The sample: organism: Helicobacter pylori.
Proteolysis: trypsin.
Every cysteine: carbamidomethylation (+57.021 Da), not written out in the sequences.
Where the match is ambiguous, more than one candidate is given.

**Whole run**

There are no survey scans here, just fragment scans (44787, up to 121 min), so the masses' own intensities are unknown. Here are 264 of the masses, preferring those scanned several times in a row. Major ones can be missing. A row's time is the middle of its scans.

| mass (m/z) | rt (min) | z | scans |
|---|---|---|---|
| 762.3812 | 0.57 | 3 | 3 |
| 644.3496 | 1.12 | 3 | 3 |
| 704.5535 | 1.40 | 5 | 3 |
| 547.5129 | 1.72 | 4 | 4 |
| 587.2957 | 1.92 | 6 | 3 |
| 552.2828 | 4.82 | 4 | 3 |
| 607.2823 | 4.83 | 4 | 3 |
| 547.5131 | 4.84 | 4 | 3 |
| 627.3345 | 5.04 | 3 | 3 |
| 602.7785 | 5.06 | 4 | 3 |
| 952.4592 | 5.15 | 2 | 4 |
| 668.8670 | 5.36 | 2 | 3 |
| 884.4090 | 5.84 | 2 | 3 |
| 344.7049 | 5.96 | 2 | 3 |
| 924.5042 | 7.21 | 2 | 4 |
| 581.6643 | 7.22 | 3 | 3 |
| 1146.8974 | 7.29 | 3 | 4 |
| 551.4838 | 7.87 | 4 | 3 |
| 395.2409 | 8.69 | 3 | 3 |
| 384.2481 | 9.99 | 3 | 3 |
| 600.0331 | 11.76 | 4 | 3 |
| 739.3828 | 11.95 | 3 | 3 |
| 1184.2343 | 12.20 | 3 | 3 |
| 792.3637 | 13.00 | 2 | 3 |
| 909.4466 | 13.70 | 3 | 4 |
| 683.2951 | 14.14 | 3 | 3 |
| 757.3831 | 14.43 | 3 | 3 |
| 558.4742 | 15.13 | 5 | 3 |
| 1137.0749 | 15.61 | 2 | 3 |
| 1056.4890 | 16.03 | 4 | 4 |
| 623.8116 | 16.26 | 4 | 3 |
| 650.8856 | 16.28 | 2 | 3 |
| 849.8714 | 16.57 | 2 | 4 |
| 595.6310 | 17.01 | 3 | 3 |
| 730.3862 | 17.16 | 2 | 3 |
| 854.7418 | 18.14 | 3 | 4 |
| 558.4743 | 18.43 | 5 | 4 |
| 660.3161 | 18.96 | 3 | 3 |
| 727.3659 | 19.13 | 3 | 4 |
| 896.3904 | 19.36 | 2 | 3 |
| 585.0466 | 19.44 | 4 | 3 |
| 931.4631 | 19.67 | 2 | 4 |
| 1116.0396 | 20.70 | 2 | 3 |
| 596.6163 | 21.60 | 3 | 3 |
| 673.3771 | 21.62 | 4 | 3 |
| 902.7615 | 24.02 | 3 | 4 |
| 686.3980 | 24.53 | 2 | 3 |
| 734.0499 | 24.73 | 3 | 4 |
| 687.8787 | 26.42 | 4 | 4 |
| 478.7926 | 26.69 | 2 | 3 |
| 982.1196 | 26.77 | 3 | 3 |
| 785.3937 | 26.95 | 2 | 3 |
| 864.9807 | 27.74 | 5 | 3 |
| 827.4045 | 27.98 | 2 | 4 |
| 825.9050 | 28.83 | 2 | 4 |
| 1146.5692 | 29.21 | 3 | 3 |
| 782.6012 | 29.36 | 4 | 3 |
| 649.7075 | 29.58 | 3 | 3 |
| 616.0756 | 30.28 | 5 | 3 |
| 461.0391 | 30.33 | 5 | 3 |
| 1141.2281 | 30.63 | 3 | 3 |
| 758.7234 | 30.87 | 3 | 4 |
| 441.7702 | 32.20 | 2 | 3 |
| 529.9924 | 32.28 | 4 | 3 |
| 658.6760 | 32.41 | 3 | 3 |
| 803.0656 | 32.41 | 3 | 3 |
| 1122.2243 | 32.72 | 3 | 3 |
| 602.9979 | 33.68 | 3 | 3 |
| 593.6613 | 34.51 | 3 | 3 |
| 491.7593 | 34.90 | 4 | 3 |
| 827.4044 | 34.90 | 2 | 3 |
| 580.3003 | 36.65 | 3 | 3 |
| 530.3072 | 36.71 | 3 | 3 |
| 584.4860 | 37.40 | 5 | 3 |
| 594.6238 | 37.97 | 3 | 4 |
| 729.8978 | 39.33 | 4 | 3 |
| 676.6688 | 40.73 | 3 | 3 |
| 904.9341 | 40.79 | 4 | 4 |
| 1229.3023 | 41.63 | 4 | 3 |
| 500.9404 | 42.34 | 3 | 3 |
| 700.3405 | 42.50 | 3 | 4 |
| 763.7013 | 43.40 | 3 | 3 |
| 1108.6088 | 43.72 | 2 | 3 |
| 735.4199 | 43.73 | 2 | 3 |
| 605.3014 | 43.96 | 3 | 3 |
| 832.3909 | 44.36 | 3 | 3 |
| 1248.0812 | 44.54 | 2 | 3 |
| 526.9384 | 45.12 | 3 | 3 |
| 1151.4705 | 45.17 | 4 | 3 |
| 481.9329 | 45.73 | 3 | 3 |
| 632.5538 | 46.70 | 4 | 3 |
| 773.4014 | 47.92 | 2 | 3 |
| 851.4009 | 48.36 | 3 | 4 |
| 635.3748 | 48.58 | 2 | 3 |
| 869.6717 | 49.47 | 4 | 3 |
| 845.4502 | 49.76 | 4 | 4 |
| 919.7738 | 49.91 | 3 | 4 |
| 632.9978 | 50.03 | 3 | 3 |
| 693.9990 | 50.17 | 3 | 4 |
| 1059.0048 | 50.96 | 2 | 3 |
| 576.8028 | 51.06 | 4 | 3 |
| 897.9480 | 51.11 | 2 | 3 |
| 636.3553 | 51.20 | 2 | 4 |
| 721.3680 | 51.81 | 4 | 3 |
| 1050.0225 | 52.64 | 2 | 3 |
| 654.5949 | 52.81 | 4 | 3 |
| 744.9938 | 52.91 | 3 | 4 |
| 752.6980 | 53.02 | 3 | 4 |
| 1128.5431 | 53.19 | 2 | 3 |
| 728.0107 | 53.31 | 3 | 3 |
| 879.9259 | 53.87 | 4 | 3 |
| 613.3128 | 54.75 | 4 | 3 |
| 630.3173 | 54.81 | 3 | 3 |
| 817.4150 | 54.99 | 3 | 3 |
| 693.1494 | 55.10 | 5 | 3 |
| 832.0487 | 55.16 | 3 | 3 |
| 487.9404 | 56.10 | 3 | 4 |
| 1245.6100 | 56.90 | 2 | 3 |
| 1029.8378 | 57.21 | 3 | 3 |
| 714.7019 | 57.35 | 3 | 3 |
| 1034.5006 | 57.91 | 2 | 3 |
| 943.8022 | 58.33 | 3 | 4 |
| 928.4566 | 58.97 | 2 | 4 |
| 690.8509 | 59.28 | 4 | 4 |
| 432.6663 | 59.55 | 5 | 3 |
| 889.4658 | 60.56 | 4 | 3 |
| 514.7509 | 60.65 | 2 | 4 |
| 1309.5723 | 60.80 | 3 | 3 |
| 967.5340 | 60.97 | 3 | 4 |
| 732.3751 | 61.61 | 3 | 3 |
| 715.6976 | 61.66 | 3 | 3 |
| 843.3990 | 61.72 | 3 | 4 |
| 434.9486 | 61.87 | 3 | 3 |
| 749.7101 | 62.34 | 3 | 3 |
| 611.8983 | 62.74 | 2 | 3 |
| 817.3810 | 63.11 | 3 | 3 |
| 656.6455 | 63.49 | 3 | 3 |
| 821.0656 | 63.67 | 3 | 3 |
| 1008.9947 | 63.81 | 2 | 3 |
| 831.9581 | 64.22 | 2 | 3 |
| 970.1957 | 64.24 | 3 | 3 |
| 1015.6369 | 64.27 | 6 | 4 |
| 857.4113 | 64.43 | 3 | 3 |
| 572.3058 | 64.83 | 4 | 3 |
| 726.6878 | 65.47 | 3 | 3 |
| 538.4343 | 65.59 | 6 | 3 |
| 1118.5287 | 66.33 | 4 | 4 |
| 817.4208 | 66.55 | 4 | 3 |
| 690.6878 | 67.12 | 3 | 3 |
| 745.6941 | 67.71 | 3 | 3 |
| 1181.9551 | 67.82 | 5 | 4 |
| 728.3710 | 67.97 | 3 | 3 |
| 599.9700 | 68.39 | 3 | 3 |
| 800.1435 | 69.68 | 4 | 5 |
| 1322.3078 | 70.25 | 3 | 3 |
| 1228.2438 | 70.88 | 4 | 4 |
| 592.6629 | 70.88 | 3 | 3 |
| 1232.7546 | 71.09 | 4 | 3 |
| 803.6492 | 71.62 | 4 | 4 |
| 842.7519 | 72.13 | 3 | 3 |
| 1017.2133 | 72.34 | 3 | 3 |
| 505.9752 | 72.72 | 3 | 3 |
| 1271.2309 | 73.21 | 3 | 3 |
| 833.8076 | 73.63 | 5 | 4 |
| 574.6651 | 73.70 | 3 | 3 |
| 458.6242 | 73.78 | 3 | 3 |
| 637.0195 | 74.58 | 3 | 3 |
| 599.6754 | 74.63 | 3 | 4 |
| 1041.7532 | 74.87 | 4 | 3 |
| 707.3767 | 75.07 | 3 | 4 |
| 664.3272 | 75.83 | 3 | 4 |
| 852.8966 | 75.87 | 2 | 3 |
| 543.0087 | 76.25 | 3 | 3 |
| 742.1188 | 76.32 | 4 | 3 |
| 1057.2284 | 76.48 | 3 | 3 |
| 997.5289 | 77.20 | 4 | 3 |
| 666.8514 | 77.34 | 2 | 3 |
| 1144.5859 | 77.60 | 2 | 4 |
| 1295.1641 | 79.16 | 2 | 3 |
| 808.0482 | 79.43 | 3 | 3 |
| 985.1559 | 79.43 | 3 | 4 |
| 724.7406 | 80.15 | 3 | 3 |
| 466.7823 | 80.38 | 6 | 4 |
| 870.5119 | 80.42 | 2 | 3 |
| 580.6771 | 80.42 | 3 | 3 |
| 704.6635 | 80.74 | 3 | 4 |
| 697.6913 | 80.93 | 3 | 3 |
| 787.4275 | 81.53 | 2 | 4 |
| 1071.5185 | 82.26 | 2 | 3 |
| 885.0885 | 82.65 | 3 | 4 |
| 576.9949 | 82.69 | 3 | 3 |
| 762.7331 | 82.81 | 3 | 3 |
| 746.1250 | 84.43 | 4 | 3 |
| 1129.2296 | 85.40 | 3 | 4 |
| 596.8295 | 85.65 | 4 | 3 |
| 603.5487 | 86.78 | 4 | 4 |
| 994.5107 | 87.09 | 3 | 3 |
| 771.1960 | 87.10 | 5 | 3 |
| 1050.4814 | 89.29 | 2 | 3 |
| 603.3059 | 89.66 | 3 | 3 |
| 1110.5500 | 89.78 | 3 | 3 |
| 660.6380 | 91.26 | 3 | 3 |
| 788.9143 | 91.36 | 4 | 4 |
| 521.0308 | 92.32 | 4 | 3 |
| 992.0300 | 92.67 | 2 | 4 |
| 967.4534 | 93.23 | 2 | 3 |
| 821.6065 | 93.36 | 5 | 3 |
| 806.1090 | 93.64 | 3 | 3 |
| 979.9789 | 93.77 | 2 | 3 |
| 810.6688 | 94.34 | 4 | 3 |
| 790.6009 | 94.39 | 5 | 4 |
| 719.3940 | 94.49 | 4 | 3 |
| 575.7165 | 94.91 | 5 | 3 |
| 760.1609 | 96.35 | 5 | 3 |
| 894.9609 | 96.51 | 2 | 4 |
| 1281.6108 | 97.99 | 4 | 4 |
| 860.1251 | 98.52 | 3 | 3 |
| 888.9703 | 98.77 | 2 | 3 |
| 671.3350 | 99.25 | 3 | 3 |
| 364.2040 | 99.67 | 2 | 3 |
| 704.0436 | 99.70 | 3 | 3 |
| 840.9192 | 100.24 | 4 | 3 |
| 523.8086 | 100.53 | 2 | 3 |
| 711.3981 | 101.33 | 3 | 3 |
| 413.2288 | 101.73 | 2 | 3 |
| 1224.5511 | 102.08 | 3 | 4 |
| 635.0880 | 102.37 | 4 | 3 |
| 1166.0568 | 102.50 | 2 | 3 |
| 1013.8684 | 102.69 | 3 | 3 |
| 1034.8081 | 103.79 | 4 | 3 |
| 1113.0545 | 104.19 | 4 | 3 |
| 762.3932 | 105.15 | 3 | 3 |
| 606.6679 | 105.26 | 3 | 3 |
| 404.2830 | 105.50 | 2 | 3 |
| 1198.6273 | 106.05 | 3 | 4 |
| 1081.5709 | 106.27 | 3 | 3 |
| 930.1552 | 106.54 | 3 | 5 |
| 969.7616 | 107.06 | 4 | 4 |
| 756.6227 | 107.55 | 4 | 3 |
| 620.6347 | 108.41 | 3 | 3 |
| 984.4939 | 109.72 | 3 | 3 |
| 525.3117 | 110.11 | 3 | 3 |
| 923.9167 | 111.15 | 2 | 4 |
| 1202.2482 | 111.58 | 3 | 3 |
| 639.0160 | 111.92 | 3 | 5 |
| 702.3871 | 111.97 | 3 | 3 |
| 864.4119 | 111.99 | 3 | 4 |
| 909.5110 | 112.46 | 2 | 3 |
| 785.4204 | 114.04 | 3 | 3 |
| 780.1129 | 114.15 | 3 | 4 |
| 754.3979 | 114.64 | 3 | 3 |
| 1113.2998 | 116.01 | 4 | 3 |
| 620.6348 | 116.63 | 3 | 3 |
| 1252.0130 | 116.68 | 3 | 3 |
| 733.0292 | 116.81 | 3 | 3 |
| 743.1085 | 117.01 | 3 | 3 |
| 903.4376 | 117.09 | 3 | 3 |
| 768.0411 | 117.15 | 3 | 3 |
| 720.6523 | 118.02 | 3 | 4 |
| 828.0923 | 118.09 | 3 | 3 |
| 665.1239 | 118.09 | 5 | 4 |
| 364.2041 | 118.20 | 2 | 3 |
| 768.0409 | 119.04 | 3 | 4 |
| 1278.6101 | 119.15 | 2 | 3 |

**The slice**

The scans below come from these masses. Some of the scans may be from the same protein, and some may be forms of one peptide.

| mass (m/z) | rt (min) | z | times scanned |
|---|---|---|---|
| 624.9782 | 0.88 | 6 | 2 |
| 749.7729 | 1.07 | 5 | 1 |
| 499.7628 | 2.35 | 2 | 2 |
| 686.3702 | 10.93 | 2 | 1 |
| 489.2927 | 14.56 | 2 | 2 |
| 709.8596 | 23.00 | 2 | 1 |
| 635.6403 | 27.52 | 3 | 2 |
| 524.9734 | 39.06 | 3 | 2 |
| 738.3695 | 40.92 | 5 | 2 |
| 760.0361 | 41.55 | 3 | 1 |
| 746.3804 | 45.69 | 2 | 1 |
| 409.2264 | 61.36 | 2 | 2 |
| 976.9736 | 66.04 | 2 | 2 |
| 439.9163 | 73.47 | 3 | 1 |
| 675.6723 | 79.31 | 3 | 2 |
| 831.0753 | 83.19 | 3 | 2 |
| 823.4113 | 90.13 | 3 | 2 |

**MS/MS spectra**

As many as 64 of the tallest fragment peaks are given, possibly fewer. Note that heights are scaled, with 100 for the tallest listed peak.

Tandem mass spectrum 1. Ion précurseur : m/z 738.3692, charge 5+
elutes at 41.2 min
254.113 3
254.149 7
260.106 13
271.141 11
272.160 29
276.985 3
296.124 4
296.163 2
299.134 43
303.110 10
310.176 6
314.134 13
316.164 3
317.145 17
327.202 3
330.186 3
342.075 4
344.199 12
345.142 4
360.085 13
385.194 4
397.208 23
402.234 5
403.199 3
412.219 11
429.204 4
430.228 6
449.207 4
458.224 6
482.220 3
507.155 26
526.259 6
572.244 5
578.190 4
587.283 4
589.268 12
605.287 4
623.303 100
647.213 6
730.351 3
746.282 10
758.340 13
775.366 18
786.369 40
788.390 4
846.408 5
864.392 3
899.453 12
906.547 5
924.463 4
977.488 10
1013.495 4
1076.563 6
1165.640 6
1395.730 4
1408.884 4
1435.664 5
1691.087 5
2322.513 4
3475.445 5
Leading candidate: SASALMVVCPLRPSELLPHGHYMQNLYPESYK
Match confidence: probable, 90%
Peak assignments: 310.176 is y2+; 397.208 is y3+; 623.303 is y5+; 786.369 is y6+; 899.453 is y7+; 1013.495 is y8+; 1435.664 is y11+; 317.145 is b4+; 430.228 is b5+; 605.287 is y5-H2O+; 299.134 is b4-H2O+; 412.219 is b5-H2O+; 402.234 is a5+; 254.149 is int SAL-H2O; 260.106 is int VC; 272.160 is int SAL; 296.124 is int PSE-H2O; 314.134 is int PSE; 316.164 is int ALM; 330.186 is int MVV; 344.199 is int LMV; 403.199 is int SALM; 429.204 is int PHGH

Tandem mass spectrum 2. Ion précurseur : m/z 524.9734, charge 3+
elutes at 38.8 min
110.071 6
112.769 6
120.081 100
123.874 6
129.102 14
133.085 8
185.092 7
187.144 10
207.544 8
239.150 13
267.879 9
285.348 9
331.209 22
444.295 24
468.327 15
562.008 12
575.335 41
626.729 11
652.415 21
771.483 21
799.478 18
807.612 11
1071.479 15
Leading candidate: VRVIPSFAQMLGVR
Match confidence: probable, 90%
Peak assignments: 331.209 is y3+; 444.295 is y4+; 575.335 is y5+; 468.327 is b4+; 652.415 is b6+; 799.478 is b7+; 239.150 is b2-NH3+; 120.081 is b2-NH3++; 771.483 is a7+; 185.092 is int PS

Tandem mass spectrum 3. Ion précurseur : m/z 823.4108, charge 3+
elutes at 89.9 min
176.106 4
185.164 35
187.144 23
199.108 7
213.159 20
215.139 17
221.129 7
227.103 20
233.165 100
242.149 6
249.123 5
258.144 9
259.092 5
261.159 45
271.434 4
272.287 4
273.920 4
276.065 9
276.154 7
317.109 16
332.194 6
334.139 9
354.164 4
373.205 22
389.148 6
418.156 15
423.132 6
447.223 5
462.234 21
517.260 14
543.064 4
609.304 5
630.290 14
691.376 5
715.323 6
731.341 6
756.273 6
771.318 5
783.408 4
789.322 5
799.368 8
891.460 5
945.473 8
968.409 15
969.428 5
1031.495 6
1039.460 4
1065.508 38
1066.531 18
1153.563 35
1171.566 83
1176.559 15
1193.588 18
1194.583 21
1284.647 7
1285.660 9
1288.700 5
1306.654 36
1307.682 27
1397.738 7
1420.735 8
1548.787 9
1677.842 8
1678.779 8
Leading candidate: IFTSNDIEEILQSSEATKWEK
Match confidence: secure, 99%
Peak assignments: 276.154 is y2+; 462.234 is y3+; 691.376 is y5+; 891.460 is y7+; 1065.508 is y9+; 1193.588 is y10+; 1306.654 is y11+; 1548.787 is y13+; 1677.842 is y14+; 261.159 is b2+; 258.144 is y2-H2O+; 373.205 is y6-NH3++; 1176.559 is y10-NH3+; 233.165 is a2+; 317.109 is int SND; 418.156 is int TSND; 1194.583 is y10+ 13C

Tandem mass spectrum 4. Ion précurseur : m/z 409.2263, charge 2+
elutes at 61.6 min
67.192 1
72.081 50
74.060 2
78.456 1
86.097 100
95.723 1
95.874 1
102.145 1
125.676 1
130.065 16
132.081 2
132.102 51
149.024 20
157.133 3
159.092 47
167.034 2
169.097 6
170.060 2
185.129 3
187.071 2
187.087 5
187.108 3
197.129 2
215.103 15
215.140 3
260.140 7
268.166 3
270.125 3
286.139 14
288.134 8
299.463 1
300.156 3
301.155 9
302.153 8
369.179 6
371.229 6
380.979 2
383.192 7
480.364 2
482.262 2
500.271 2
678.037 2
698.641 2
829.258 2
Leading candidate: VDAITWL
Match confidence: secure, 98%
Peak assignments: 132.102 is y1+; 215.103 is b2+; 286.139 is b3+; 500.271 is b5+; 482.262 is b5-H2O+; 187.108 is a2+; 157.133 is int AI-CO; 185.129 is int AI; 187.071 is int DA; 197.129 is int IT-H2O; 215.140 is int IT; 260.140 is int TW-CO; 270.125 is int TW-H2O; 288.134 is int TW; 300.156 is int DAI; 72.081 is immonium V; 74.060 is immonium T; 86.097 is immonium L/I; 159.092 is immonium W

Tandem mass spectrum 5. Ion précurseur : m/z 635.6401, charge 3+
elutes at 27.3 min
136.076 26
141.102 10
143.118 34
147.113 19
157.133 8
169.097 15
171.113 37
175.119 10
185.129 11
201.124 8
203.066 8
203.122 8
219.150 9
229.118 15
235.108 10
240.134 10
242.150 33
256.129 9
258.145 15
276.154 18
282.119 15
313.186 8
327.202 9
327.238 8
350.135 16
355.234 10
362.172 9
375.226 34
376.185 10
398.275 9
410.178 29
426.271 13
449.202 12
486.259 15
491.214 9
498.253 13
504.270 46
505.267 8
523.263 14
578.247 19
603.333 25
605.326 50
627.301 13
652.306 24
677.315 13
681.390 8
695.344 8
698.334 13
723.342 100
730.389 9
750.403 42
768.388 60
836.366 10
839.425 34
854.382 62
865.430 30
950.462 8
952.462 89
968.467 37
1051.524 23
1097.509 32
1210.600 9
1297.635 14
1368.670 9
Leading candidate: SGHQIEAMVSDFVEVEK
Match confidence: secure, 99%
Peak assignments: 147.113 is y1+; 276.154 is y2+; 375.226 is y3+; 504.270 is y4+; 603.333 is y5+; 750.403 is y6+; 865.430 is y7+; 952.462 is y8+; 1051.524 is y9+; 627.301 is y11++; 282.119 is b3+; 410.178 is b4+; 523.263 is b5+; 652.306 is b6+; 723.342 is b7+; 362.172 is b7++; 854.382 is b8+; 258.145 is y2-H2O+; 486.259 is y4-H2O+; 836.366 is b8-H2O+; 695.344 is a7+; 201.124 is int VE-CO; 203.066 is int SD; 229.118 is int VE; 242.150 is int QI; 350.135 is int SDF; 376.185 is int FVE; 449.202 is int VSDF; 491.214 is int DFVE; 505.267 is y4+ 13C

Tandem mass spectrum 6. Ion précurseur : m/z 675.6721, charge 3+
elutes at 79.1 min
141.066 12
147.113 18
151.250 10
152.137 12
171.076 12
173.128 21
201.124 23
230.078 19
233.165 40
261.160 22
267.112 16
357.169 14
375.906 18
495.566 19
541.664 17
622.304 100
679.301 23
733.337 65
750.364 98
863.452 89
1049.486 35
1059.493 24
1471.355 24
Against scan 3, the neutral mass is about 443.22 Da lighter. The peaks in common include that scan's b2+. Moved by the same mass: scan 3's y9+ to 622.304 (y6+ here), y10+ to 750.364 (y7+ here), y11+ to 863.452 (y8+ here).
Leading candidate: IFTSNDIEEILQSSEATK
Match confidence: probable, 90%
Peak assignments: 147.113 is y1+; 622.304 is y6+; 750.364 is y7+; 863.452 is y8+; 261.160 is b2+; 1049.486 is b9+; 733.337 is y7-NH3+; 233.165 is a2+; 230.078 is int ND

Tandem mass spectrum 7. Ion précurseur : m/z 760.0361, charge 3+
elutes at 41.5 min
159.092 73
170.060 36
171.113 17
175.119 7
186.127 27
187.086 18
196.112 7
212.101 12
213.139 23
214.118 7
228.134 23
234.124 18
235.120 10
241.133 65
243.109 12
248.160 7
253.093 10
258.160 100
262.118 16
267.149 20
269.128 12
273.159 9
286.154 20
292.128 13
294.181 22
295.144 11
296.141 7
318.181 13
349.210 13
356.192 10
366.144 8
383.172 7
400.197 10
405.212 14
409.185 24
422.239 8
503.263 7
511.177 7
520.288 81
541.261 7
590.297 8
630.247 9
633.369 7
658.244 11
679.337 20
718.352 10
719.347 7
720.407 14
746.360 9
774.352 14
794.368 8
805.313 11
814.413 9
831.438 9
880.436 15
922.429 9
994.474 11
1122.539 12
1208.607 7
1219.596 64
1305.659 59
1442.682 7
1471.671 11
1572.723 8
Leading candidate: WVNFFIDHPSIQDQEQFK
Match confidence: secure, 99%
Peak assignments: 294.181 is y2+; 422.239 is y3+; 679.337 is y5+; 794.368 is y6+; 1122.539 is y9+; 1219.596 is y10+; 1471.671 is y12+; 286.154 is b2+; 400.197 is b3+; 405.212 is y3-NH3+; 383.172 is b3-NH3+; 258.160 is a2+; 409.185 is int NFF; 541.261 is int PSIQD; 159.092 is immonium W

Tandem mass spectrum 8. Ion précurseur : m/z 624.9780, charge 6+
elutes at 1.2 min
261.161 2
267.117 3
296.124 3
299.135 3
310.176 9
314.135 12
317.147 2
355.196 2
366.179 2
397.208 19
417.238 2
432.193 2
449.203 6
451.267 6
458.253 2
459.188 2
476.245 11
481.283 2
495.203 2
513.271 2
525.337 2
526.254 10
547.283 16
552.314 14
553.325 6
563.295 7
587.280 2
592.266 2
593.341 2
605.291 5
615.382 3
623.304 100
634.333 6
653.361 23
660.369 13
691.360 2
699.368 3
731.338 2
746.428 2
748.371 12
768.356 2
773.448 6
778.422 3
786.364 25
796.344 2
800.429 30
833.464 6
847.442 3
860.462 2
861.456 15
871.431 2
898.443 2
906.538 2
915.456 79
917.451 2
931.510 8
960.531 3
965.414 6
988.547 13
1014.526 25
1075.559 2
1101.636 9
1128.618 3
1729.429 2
Leading candidate: SASALMVVCPLRPSELLPHNHYMQNLYPESYK
Match confidence: uncertain, 60%
Competing matches: another sequence or form, uncertain, 40%
Peak assignments: 310.176 is y2+; 397.208 is y3+; 526.254 is y4+; 623.304 is y5+; 786.364 is y6+; 317.147 is b4+; 605.291 is y5-H2O+; 768.356 is y6-H2O+; 299.135 is b4-H2O+; 634.333 is b12-H2O++; 847.442 is b16-H2O++; 296.124 is int PSE-H2O; 314.135 is int PSE
Likely interfering peptide: RKYDANLVDFTTYLR/3 at m/z 625.67, with 451.267 is y3+; 552.314 is y4+; 563.295 is b4+; 653.361 is y5+; 748.371 is b6+; 800.429 is y6+; 861.456 is b7+; 915.456 is y7+; 960.531 is b8+; 1014.526 is y8+; 1075.559 is b9+

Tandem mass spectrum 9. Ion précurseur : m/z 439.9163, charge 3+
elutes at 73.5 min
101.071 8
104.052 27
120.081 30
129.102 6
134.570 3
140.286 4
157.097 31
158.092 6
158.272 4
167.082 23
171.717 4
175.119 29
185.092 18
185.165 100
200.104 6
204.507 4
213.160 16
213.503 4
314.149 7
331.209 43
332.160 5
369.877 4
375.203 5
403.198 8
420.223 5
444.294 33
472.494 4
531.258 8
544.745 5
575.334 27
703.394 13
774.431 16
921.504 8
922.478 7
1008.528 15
Compared with scan 2, the neutral mass is about 255.17 Da lighter. The peaks in common include that scan's y3+, y4+ and y5+. Moved by the same mass: scan 2's b4+ to 213.160 (b2+ here).
Leading candidate: VIPSFAQMLGVR
Match confidence: secure, 99%
Peak assignments: 175.119 is y1+; 331.209 is y3+; 444.294 is y4+; 575.334 is y5+; 703.394 is y6+; 774.431 is y7+; 921.504 is y8+; 1008.528 is y9+; 213.160 is b2+; 158.092 is y1-NH3+; 185.165 is a2+; 129.102 is int GV-CO; 157.097 is int GV; 167.082 is int PS-H2O; 185.092 is int PS; 200.104 is int AQ; 314.149 is int PSF-H2O; 332.160 is int PSF; 403.198 is int PSFA; 531.258 is int PSFAQ; 101.071 is immonium Q; 104.052 is immonium M; 120.081 is immonium F

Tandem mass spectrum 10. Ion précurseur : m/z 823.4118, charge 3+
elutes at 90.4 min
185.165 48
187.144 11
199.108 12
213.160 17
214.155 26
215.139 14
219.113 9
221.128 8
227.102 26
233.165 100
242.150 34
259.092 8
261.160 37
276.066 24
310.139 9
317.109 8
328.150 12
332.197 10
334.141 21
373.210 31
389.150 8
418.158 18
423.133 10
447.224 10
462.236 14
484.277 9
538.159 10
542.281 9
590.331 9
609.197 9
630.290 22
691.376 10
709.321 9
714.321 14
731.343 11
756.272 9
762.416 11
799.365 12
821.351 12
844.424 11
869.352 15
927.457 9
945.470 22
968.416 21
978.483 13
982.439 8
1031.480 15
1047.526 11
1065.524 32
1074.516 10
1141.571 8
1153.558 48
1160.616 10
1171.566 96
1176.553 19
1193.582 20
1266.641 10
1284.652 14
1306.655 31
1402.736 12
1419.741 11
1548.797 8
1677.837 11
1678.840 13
The same precursor as scan 3. Recurring here: that scan's b2+, y3+, y5+, y9+, y10+, y11+, y13+ and y14+.
Leading candidate: IFTSNDIEEILQSSEATKWEK
Match confidence: secure, 99%
Peak assignments: 462.236 is y3+; 590.331 is y4+; 691.376 is y5+; 762.416 is y6+; 978.483 is y8+; 1065.524 is y9+; 1193.582 is y10+; 1306.655 is y11+; 1419.741 is y12+; 1548.797 is y13+; 1677.837 is y14+; 261.160 is b2+; 1047.526 is y9-H2O+; 1176.553 is y10-NH3+; 1402.736 is y12-NH3+; 1031.480 is b9-H2O+; 233.165 is a2+; 317.109 is int SND; 418.158 is int TSND; 484.277 is int EILQ; 1678.840 is y14+ 13C

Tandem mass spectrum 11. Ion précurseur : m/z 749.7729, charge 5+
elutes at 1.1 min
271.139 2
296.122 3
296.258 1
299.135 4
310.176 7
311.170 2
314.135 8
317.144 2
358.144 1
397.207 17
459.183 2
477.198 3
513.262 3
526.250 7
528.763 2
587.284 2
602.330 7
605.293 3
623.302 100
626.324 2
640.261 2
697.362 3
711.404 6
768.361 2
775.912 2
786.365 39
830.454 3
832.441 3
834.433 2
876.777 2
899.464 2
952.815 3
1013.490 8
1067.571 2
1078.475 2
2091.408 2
Leading candidate: SASALMVVCPLRPSELLPHNHYMQNLYPESYK
Match confidence: probable, 90%
Peak assignments: 310.176 is y2+; 397.207 is y3+; 526.250 is y4+; 623.302 is y5+; 786.365 is y6+; 1013.490 is y8+; 317.144 is b4+; 605.293 is y5-H2O+; 768.361 is y6-H2O+; 299.135 is b4-H2O+; 296.122 is int PSE-H2O; 314.135 is int PSE; 477.198 is int YPES

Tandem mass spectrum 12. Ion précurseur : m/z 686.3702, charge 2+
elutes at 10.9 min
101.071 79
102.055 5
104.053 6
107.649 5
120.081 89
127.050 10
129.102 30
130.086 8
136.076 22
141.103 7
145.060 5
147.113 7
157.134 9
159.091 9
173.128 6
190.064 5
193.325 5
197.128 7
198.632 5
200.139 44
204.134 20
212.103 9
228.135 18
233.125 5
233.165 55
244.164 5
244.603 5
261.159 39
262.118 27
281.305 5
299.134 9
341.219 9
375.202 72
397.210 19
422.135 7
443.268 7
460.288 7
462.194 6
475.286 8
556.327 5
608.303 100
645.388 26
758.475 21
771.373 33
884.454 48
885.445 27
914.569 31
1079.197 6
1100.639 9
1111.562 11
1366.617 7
Leading candidate: IFNILYPNSYK
Match confidence: secure, 99%
Peak assignments: 147.113 is y1+; 397.210 is y3+; 608.303 is y5+; 771.373 is y6+; 884.454 is y7+; 1111.562 is y9+; 261.159 is b2+; 375.202 is b3+; 129.102 is y1-H2O+; 130.086 is y1-NH3+; 233.165 is a2+; 200.139 is int NI-CO; 212.103 is int PN; 228.135 is int NI; 262.118 is int FN; 299.134 is int PNS; 341.219 is int NIL; 462.194 is int YPNS; 120.081 is immonium F; 136.076 is immonium Y; 885.445 is y7+ 13C

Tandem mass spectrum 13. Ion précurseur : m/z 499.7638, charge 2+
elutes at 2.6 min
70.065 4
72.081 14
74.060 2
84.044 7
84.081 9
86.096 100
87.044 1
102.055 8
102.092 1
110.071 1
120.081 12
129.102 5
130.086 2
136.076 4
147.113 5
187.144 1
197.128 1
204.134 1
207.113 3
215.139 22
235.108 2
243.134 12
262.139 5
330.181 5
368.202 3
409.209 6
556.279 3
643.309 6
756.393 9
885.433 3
Leading candidate: IELSFFDK
Match confidence: secure, 99%
Peak assignments: 147.113 is y1+; 262.139 is y2+; 409.209 is y3+; 556.279 is y4+; 643.309 is y5+; 756.393 is y6+; 885.433 is y7+; 243.134 is b2+; 129.102 is y1-H2O+; 130.086 is y1-NH3+; 215.139 is a2+; 207.113 is int SF-CO; 235.108 is int SF; 84.044 is immonium E-H2O; 84.081 is immonium K-NH3; 86.096 is immonium L/I; 102.055 is immonium E; 120.081 is immonium F

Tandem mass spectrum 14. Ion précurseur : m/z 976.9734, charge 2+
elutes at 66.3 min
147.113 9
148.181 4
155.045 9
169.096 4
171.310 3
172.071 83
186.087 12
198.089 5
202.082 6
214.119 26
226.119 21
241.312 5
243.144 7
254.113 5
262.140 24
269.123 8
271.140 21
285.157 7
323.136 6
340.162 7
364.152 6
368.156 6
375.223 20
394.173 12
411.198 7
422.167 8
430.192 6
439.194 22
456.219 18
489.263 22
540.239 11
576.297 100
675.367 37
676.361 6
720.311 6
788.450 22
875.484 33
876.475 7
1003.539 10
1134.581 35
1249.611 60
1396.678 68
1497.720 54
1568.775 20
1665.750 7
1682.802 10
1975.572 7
Leading candidate: GNVNATFDMQSLVSNLDK
Match confidence: secure, 99%
Peak assignments: 147.113 is y1+; 262.140 is y2+; 375.223 is y3+; 489.263 is y4+; 576.297 is y5+; 675.367 is y6+; 788.450 is y7+; 875.484 is y8+; 1003.539 is y9+; 1134.581 is y10+; 1249.611 is y11+; 1396.678 is y12+; 1497.720 is y13+; 1682.802 is y15+; 172.071 is b2+; 271.140 is b3+; 456.219 is b5+; 155.045 is b2-NH3+; 254.113 is b3-NH3+; 368.156 is b4-NH3+; 439.194 is b5-NH3+; 540.239 is b6-NH3+; 243.144 is a3+; 186.087 is int NA; 202.082 is int SN; 214.119 is int NV; 285.157 is int VNA; 364.152 is int TFD; 430.192 is int SNLD; 676.361 is y6+ 13C; 876.475 is y8+ 13C

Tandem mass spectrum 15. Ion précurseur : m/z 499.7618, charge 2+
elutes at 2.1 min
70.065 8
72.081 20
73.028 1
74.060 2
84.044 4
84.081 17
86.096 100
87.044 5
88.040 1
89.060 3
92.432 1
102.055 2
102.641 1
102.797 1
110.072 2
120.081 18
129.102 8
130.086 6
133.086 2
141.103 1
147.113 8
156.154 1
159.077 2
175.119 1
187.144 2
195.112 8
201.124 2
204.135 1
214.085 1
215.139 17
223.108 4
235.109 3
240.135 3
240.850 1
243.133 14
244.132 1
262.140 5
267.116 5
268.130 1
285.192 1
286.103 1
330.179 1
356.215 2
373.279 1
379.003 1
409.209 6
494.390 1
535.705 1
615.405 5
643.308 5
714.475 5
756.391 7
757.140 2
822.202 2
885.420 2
Same precursor as scan 13. Recurring here: scan 13's b2+, y1+, y2+, y3+, y5+ and y6+.
Leading candidate: IELSFFDK
Match confidence: secure, 99%
Peak assignments: 147.113 is y1+; 262.140 is y2+; 409.209 is y3+; 643.308 is y5+; 756.391 is y6+; 243.133 is b2+; 356.215 is b3+; 129.102 is y1-H2O+; 130.086 is y1-NH3+; 244.132 is y2-H2O+; 215.139 is a2+; 201.124 is int LS; 235.109 is int SF; 84.044 is immonium E-H2O; 84.081 is immonium K-NH3; 86.096 is immonium L/I; 88.040 is immonium D; 102.055 is immonium E; 120.081 is immonium F

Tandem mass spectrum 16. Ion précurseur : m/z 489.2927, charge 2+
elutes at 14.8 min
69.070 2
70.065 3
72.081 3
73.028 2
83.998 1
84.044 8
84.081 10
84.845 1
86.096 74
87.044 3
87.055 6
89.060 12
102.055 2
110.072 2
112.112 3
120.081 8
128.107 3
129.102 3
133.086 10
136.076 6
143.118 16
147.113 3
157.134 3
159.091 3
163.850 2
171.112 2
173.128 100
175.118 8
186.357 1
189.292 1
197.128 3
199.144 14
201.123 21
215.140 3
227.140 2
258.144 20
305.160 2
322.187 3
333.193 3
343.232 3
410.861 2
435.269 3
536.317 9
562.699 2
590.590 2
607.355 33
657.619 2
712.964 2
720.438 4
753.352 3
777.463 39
Leading candidate: SLGIATLFR
Match confidence: secure, 99%
Peak assignments: 175.118 is y1+; 322.187 is y2+; 435.269 is y3+; 536.317 is y4+; 607.355 is y5+; 720.438 is y6+; 777.463 is y7+; 201.123 is b2+; 258.144 is b3+; 305.160 is y2-NH3+; 173.128 is a2+; 143.118 is int LG-CO; 171.112 is int LG; 197.128 is int TL-H2O; 215.140 is int TL; 86.096 is immonium L/I; 120.081 is immonium F

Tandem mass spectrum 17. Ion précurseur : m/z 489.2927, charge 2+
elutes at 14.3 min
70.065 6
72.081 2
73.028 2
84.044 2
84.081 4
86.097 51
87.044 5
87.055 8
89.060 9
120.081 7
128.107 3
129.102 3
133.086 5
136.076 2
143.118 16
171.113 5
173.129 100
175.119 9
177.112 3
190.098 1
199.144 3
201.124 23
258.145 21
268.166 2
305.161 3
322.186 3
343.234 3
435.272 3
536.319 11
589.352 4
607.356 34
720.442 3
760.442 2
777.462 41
Same precursor as scan 16. Shared peaks include scan 16's b3+, y1+, y2+, y3+, y4+, y5+, y6+ and y7+.
Leading candidate: SLGIATLFR
Match confidence: secure, 99%
Peak assignments: 175.119 is y1+; 322.186 is y2+; 435.272 is y3+; 536.319 is y4+; 607.356 is y5+; 720.442 is y6+; 777.462 is y7+; 201.124 is b2+; 258.145 is b3+; 305.161 is y2-NH3+; 589.352 is y5-H2O+; 760.442 is y7-NH3+; 173.129 is a2+; 143.118 is int LG-CO; 171.113 is int LG; 86.097 is immonium L/I; 120.081 is immonium F

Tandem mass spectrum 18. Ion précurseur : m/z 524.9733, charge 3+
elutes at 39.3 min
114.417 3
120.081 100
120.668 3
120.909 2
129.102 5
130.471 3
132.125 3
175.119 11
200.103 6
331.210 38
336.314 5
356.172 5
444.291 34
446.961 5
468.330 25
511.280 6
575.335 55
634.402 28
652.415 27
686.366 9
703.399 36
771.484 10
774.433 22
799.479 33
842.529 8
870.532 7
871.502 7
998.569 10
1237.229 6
Same precursor as scan 2. Recurring here: that scan's b4+, b6+, b7+, y3+, y4+ and y5+.
Leading candidate: VRVIPSFAQMLGVR
Match confidence: secure, 99%
Peak assignments: 175.119 is y1+; 331.210 is y3+; 444.291 is y4+; 575.335 is y5+; 703.399 is y6+; 774.433 is y7+; 468.330 is b4+; 652.415 is b6+; 799.479 is b7+; 870.532 is b8+; 998.569 is b9+; 686.366 is y6-NH3+; 120.081 is b2-NH3++; 634.402 is b6-H2O+; 771.484 is a7+; 842.529 is a8+; 200.103 is int AQ

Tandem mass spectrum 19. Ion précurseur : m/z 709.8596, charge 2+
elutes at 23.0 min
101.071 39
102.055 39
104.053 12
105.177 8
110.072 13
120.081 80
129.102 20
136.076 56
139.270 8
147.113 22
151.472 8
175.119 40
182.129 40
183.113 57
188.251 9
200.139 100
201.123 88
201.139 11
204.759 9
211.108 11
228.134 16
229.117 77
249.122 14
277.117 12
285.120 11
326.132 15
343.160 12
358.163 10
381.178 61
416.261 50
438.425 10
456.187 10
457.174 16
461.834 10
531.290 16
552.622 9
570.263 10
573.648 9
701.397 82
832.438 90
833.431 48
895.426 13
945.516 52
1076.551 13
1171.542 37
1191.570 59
Leading candidate: QVDMLMGLDIQR
Match confidence: secure, 99%
Peak assignments: 175.119 is y1+; 416.261 is y3+; 531.290 is y4+; 701.397 is y6+; 832.438 is y7+; 945.516 is y8+; 1076.551 is y9+; 1191.570 is y10+; 228.134 is b2+; 343.160 is b3+; 211.108 is b2-NH3+; 326.132 is b3-NH3+; 456.187 is b4-H2O+; 457.174 is b4-NH3+; 570.263 is b5-NH3+; 101.071 is a1+; 200.139 is a2+; 201.123 is int LD-CO; 229.117 is int LD; 104.053 is immonium M; 201.139 is a2+ 13C; 833.431 is y7+ 13C

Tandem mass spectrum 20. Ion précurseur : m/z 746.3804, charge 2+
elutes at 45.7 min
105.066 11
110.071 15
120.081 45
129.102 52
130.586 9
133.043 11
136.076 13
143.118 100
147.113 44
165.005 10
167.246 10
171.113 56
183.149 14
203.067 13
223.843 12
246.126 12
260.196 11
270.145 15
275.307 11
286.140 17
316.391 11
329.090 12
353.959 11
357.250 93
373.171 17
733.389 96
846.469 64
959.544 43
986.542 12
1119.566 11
Leading candidate: GLDSCIIGGFDPLK
Match confidence: secure, 99%
Peak assignments: 147.113 is y1+; 260.196 is y2+; 357.250 is y3+; 733.389 is y7+; 846.469 is y8+; 959.544 is y9+; 171.113 is b2+; 286.140 is b3+; 373.171 is b4+; 129.102 is y1-H2O+; 143.118 is a2+; 203.067 is int DS; 120.081 is immonium F; 133.043 is immonium C(cam)

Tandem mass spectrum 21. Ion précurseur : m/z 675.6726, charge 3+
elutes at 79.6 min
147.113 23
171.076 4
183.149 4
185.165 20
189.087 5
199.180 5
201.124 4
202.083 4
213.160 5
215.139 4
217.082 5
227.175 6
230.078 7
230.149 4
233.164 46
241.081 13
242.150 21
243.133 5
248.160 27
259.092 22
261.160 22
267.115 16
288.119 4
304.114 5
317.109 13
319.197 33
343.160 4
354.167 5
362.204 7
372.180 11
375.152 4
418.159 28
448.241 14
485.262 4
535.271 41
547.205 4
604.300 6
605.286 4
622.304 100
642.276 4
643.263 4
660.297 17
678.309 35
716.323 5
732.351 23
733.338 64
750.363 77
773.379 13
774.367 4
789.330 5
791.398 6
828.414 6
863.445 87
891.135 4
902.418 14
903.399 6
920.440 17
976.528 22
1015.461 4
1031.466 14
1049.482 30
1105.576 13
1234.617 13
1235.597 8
The same precursor as scan 6. Shared peaks include that scan's b2+, b9+, y1+, y6+, y7+ and y8+.
Leading candidate: IFTSNDIEEILQSSEATK
Match confidence: secure, 99%
Peak assignments: 147.113 is y1+; 248.160 is y2+; 319.197 is y3+; 448.241 is y4+; 535.271 is y5+; 622.304 is y6+; 750.363 is y7+; 863.445 is y8+; 976.528 is y9+; 1105.576 is y10+; 1234.617 is y11+; 261.160 is b2+; 362.204 is b3+; 678.309 is b6+; 791.398 is b7+; 920.440 is b8+; 1049.482 is b9+; 230.149 is y2-H2O+; 604.300 is y6-H2O+; 605.286 is y6-NH3+; 732.351 is y7-H2O+; 733.338 is y7-NH3+; 660.297 is b6-H2O+; 773.379 is b7-H2O+; 774.367 is b7-NH3+; 902.418 is b8-H2O+; 903.399 is b8-NH3+; 1031.466 is b9-H2O+; 233.164 is a2+; 171.076 is int TS-H2O; 189.087 is int TS; 199.180 is int IL-CO; 202.083 is int SN; 215.139 is int IE-CO; 217.082 is int SE; 227.175 is int IL; 230.078 is int ND; 241.081 is int EE-H2O; 242.150 is int LQ; 243.133 is int IE; 259.092 is int EE; 288.119 is int SEA; 304.114 is int SSE; 317.109 is int SND; 343.160 is int NDI; 354.167 is int IEE-H2O; 372.180 is int IEE; 375.152 is int SSEA; 418.159 is int TSND; 485.262 is int IEEI

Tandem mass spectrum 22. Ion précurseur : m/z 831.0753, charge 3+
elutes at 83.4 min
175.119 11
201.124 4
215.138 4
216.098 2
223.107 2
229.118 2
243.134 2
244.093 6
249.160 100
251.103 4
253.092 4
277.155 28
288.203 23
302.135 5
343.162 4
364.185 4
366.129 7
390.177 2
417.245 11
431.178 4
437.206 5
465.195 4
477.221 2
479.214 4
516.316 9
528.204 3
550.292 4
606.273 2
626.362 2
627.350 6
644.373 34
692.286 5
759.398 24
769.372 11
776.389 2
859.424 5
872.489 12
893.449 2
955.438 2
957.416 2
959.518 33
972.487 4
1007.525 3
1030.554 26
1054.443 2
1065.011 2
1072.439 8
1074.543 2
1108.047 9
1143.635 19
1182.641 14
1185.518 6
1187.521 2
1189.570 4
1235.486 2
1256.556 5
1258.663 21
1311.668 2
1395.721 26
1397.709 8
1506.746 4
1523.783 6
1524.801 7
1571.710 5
Leading candidate: IYSDVENFQHDLASLDQVELR
Match confidence: secure, 99%
Peak assignments: 175.119 is y1+; 288.203 is y2+; 417.245 is y3+; 516.316 is y4+; 644.373 is y5+; 759.398 is y6+; 872.489 is y7+; 959.518 is y8+; 1030.554 is y9+; 1143.635 is y10+; 1258.663 is y11+; 1395.721 is y12+; 1523.783 is y13+; 1108.047 is y19++; 1189.570 is y20++; 277.155 is b2+; 364.185 is b3+; 479.214 is b4+; 626.362 is y5-H2O+; 627.350 is y5-NH3+; 1506.746 is y13-NH3+; 249.160 is a2+; 201.124 is int SL; 215.138 is int EL-CO; 216.098 is int EN-CO; 223.107 is int YS-CO; 229.118 is int VE; 243.134 is int EL; 244.093 is int EN; 251.103 is int YS; 253.092 is int HD; 302.135 is int SDV; 343.162 is int VEN; 366.129 is int YSD; 390.177 is int NFQ; 431.178 is int SDVE; 465.195 is int YSDV; 1524.801 is y13+ 13C

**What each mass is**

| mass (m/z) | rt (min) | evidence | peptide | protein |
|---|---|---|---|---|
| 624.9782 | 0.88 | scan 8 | SASALMVVCPLRPSELLPHNHYMQNLYPESYK (uncertain) | rdxA, if the peptide is right |
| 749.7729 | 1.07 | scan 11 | SASALMVVCPLRPSELLPHNHYMQNLYPESYK | rdxA |
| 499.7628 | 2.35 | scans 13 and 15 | IELSFFDK | a variant or close relative of rsmI |
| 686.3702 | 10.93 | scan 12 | IFNILYPNSYK | HAD-IA family hydrolase (A0ABD7CCS7) |
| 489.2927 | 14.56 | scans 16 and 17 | SLGIATLFR | HAD-IA family hydrolase (A0ABD7CCS7) |
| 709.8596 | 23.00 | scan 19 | QVDMLMGLDIQR | Nuclease (A0ABD4B532) |
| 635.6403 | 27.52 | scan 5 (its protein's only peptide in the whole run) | SGHQIEAMVSDFVEVEK | tlpB (rests on one peptide) |
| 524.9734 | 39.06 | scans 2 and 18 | VRVIPSFAQMLGVR | rdxA |
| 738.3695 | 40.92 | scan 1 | SASALMVVCPLRPSELLPHGHYMQNLYPESYK | a variant or close relative of rdxA |
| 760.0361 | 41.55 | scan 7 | WVNFFIDHPSIQDQEQFK | HAD-IA family hydrolase (A0ABD7CCS7) |
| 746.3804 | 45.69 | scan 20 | GLDSCIIGGFDPLK | rdxA |
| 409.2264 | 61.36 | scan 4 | VDAITWL | rdxA |
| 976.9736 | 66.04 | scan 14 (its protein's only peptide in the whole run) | GNVNATFDMQSLVSNLDK | a variant or close relative of Outer membrane protein (A0ABD4B6N4) (rests on one peptide) |
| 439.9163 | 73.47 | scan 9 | VIPSFAQMLGVR | rdxA |
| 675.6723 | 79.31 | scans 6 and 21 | IFTSNDIEEILQSSEATK | Nuclease (A0ABD4B532) |
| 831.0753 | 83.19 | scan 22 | IYSDVENFQHDLASLDQVELR | Nuclease (A0ABD4B532) |
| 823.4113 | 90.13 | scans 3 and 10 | IFTSNDIEEILQSSEATKWEK | Nuclease (A0ABD4B532) |

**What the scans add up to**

- Scans 1, 2, 4, 9, 11, 18 and 20: 6 peptides of Oxygen-insensitive NADPH nitroreductase (rdxA, A0A6S6PDE9) or of its close relatives. Scan 8 may belong here too.
- Scans 3, 6, 10, 19, 21 and 22: 4 peptides of Nuclease (AM496_06085, A0ABD4B532). These scans cover residues 83-124 and 149-160 of its 243 residues.
- Scans 7, 12, 16 and 17: 3 peptides of HAD-IA family hydrolase (HGK51_02910, A0ABD7CCS7). These scans cover residues 192-200, 292-302 and 508-525 of its 592 residues.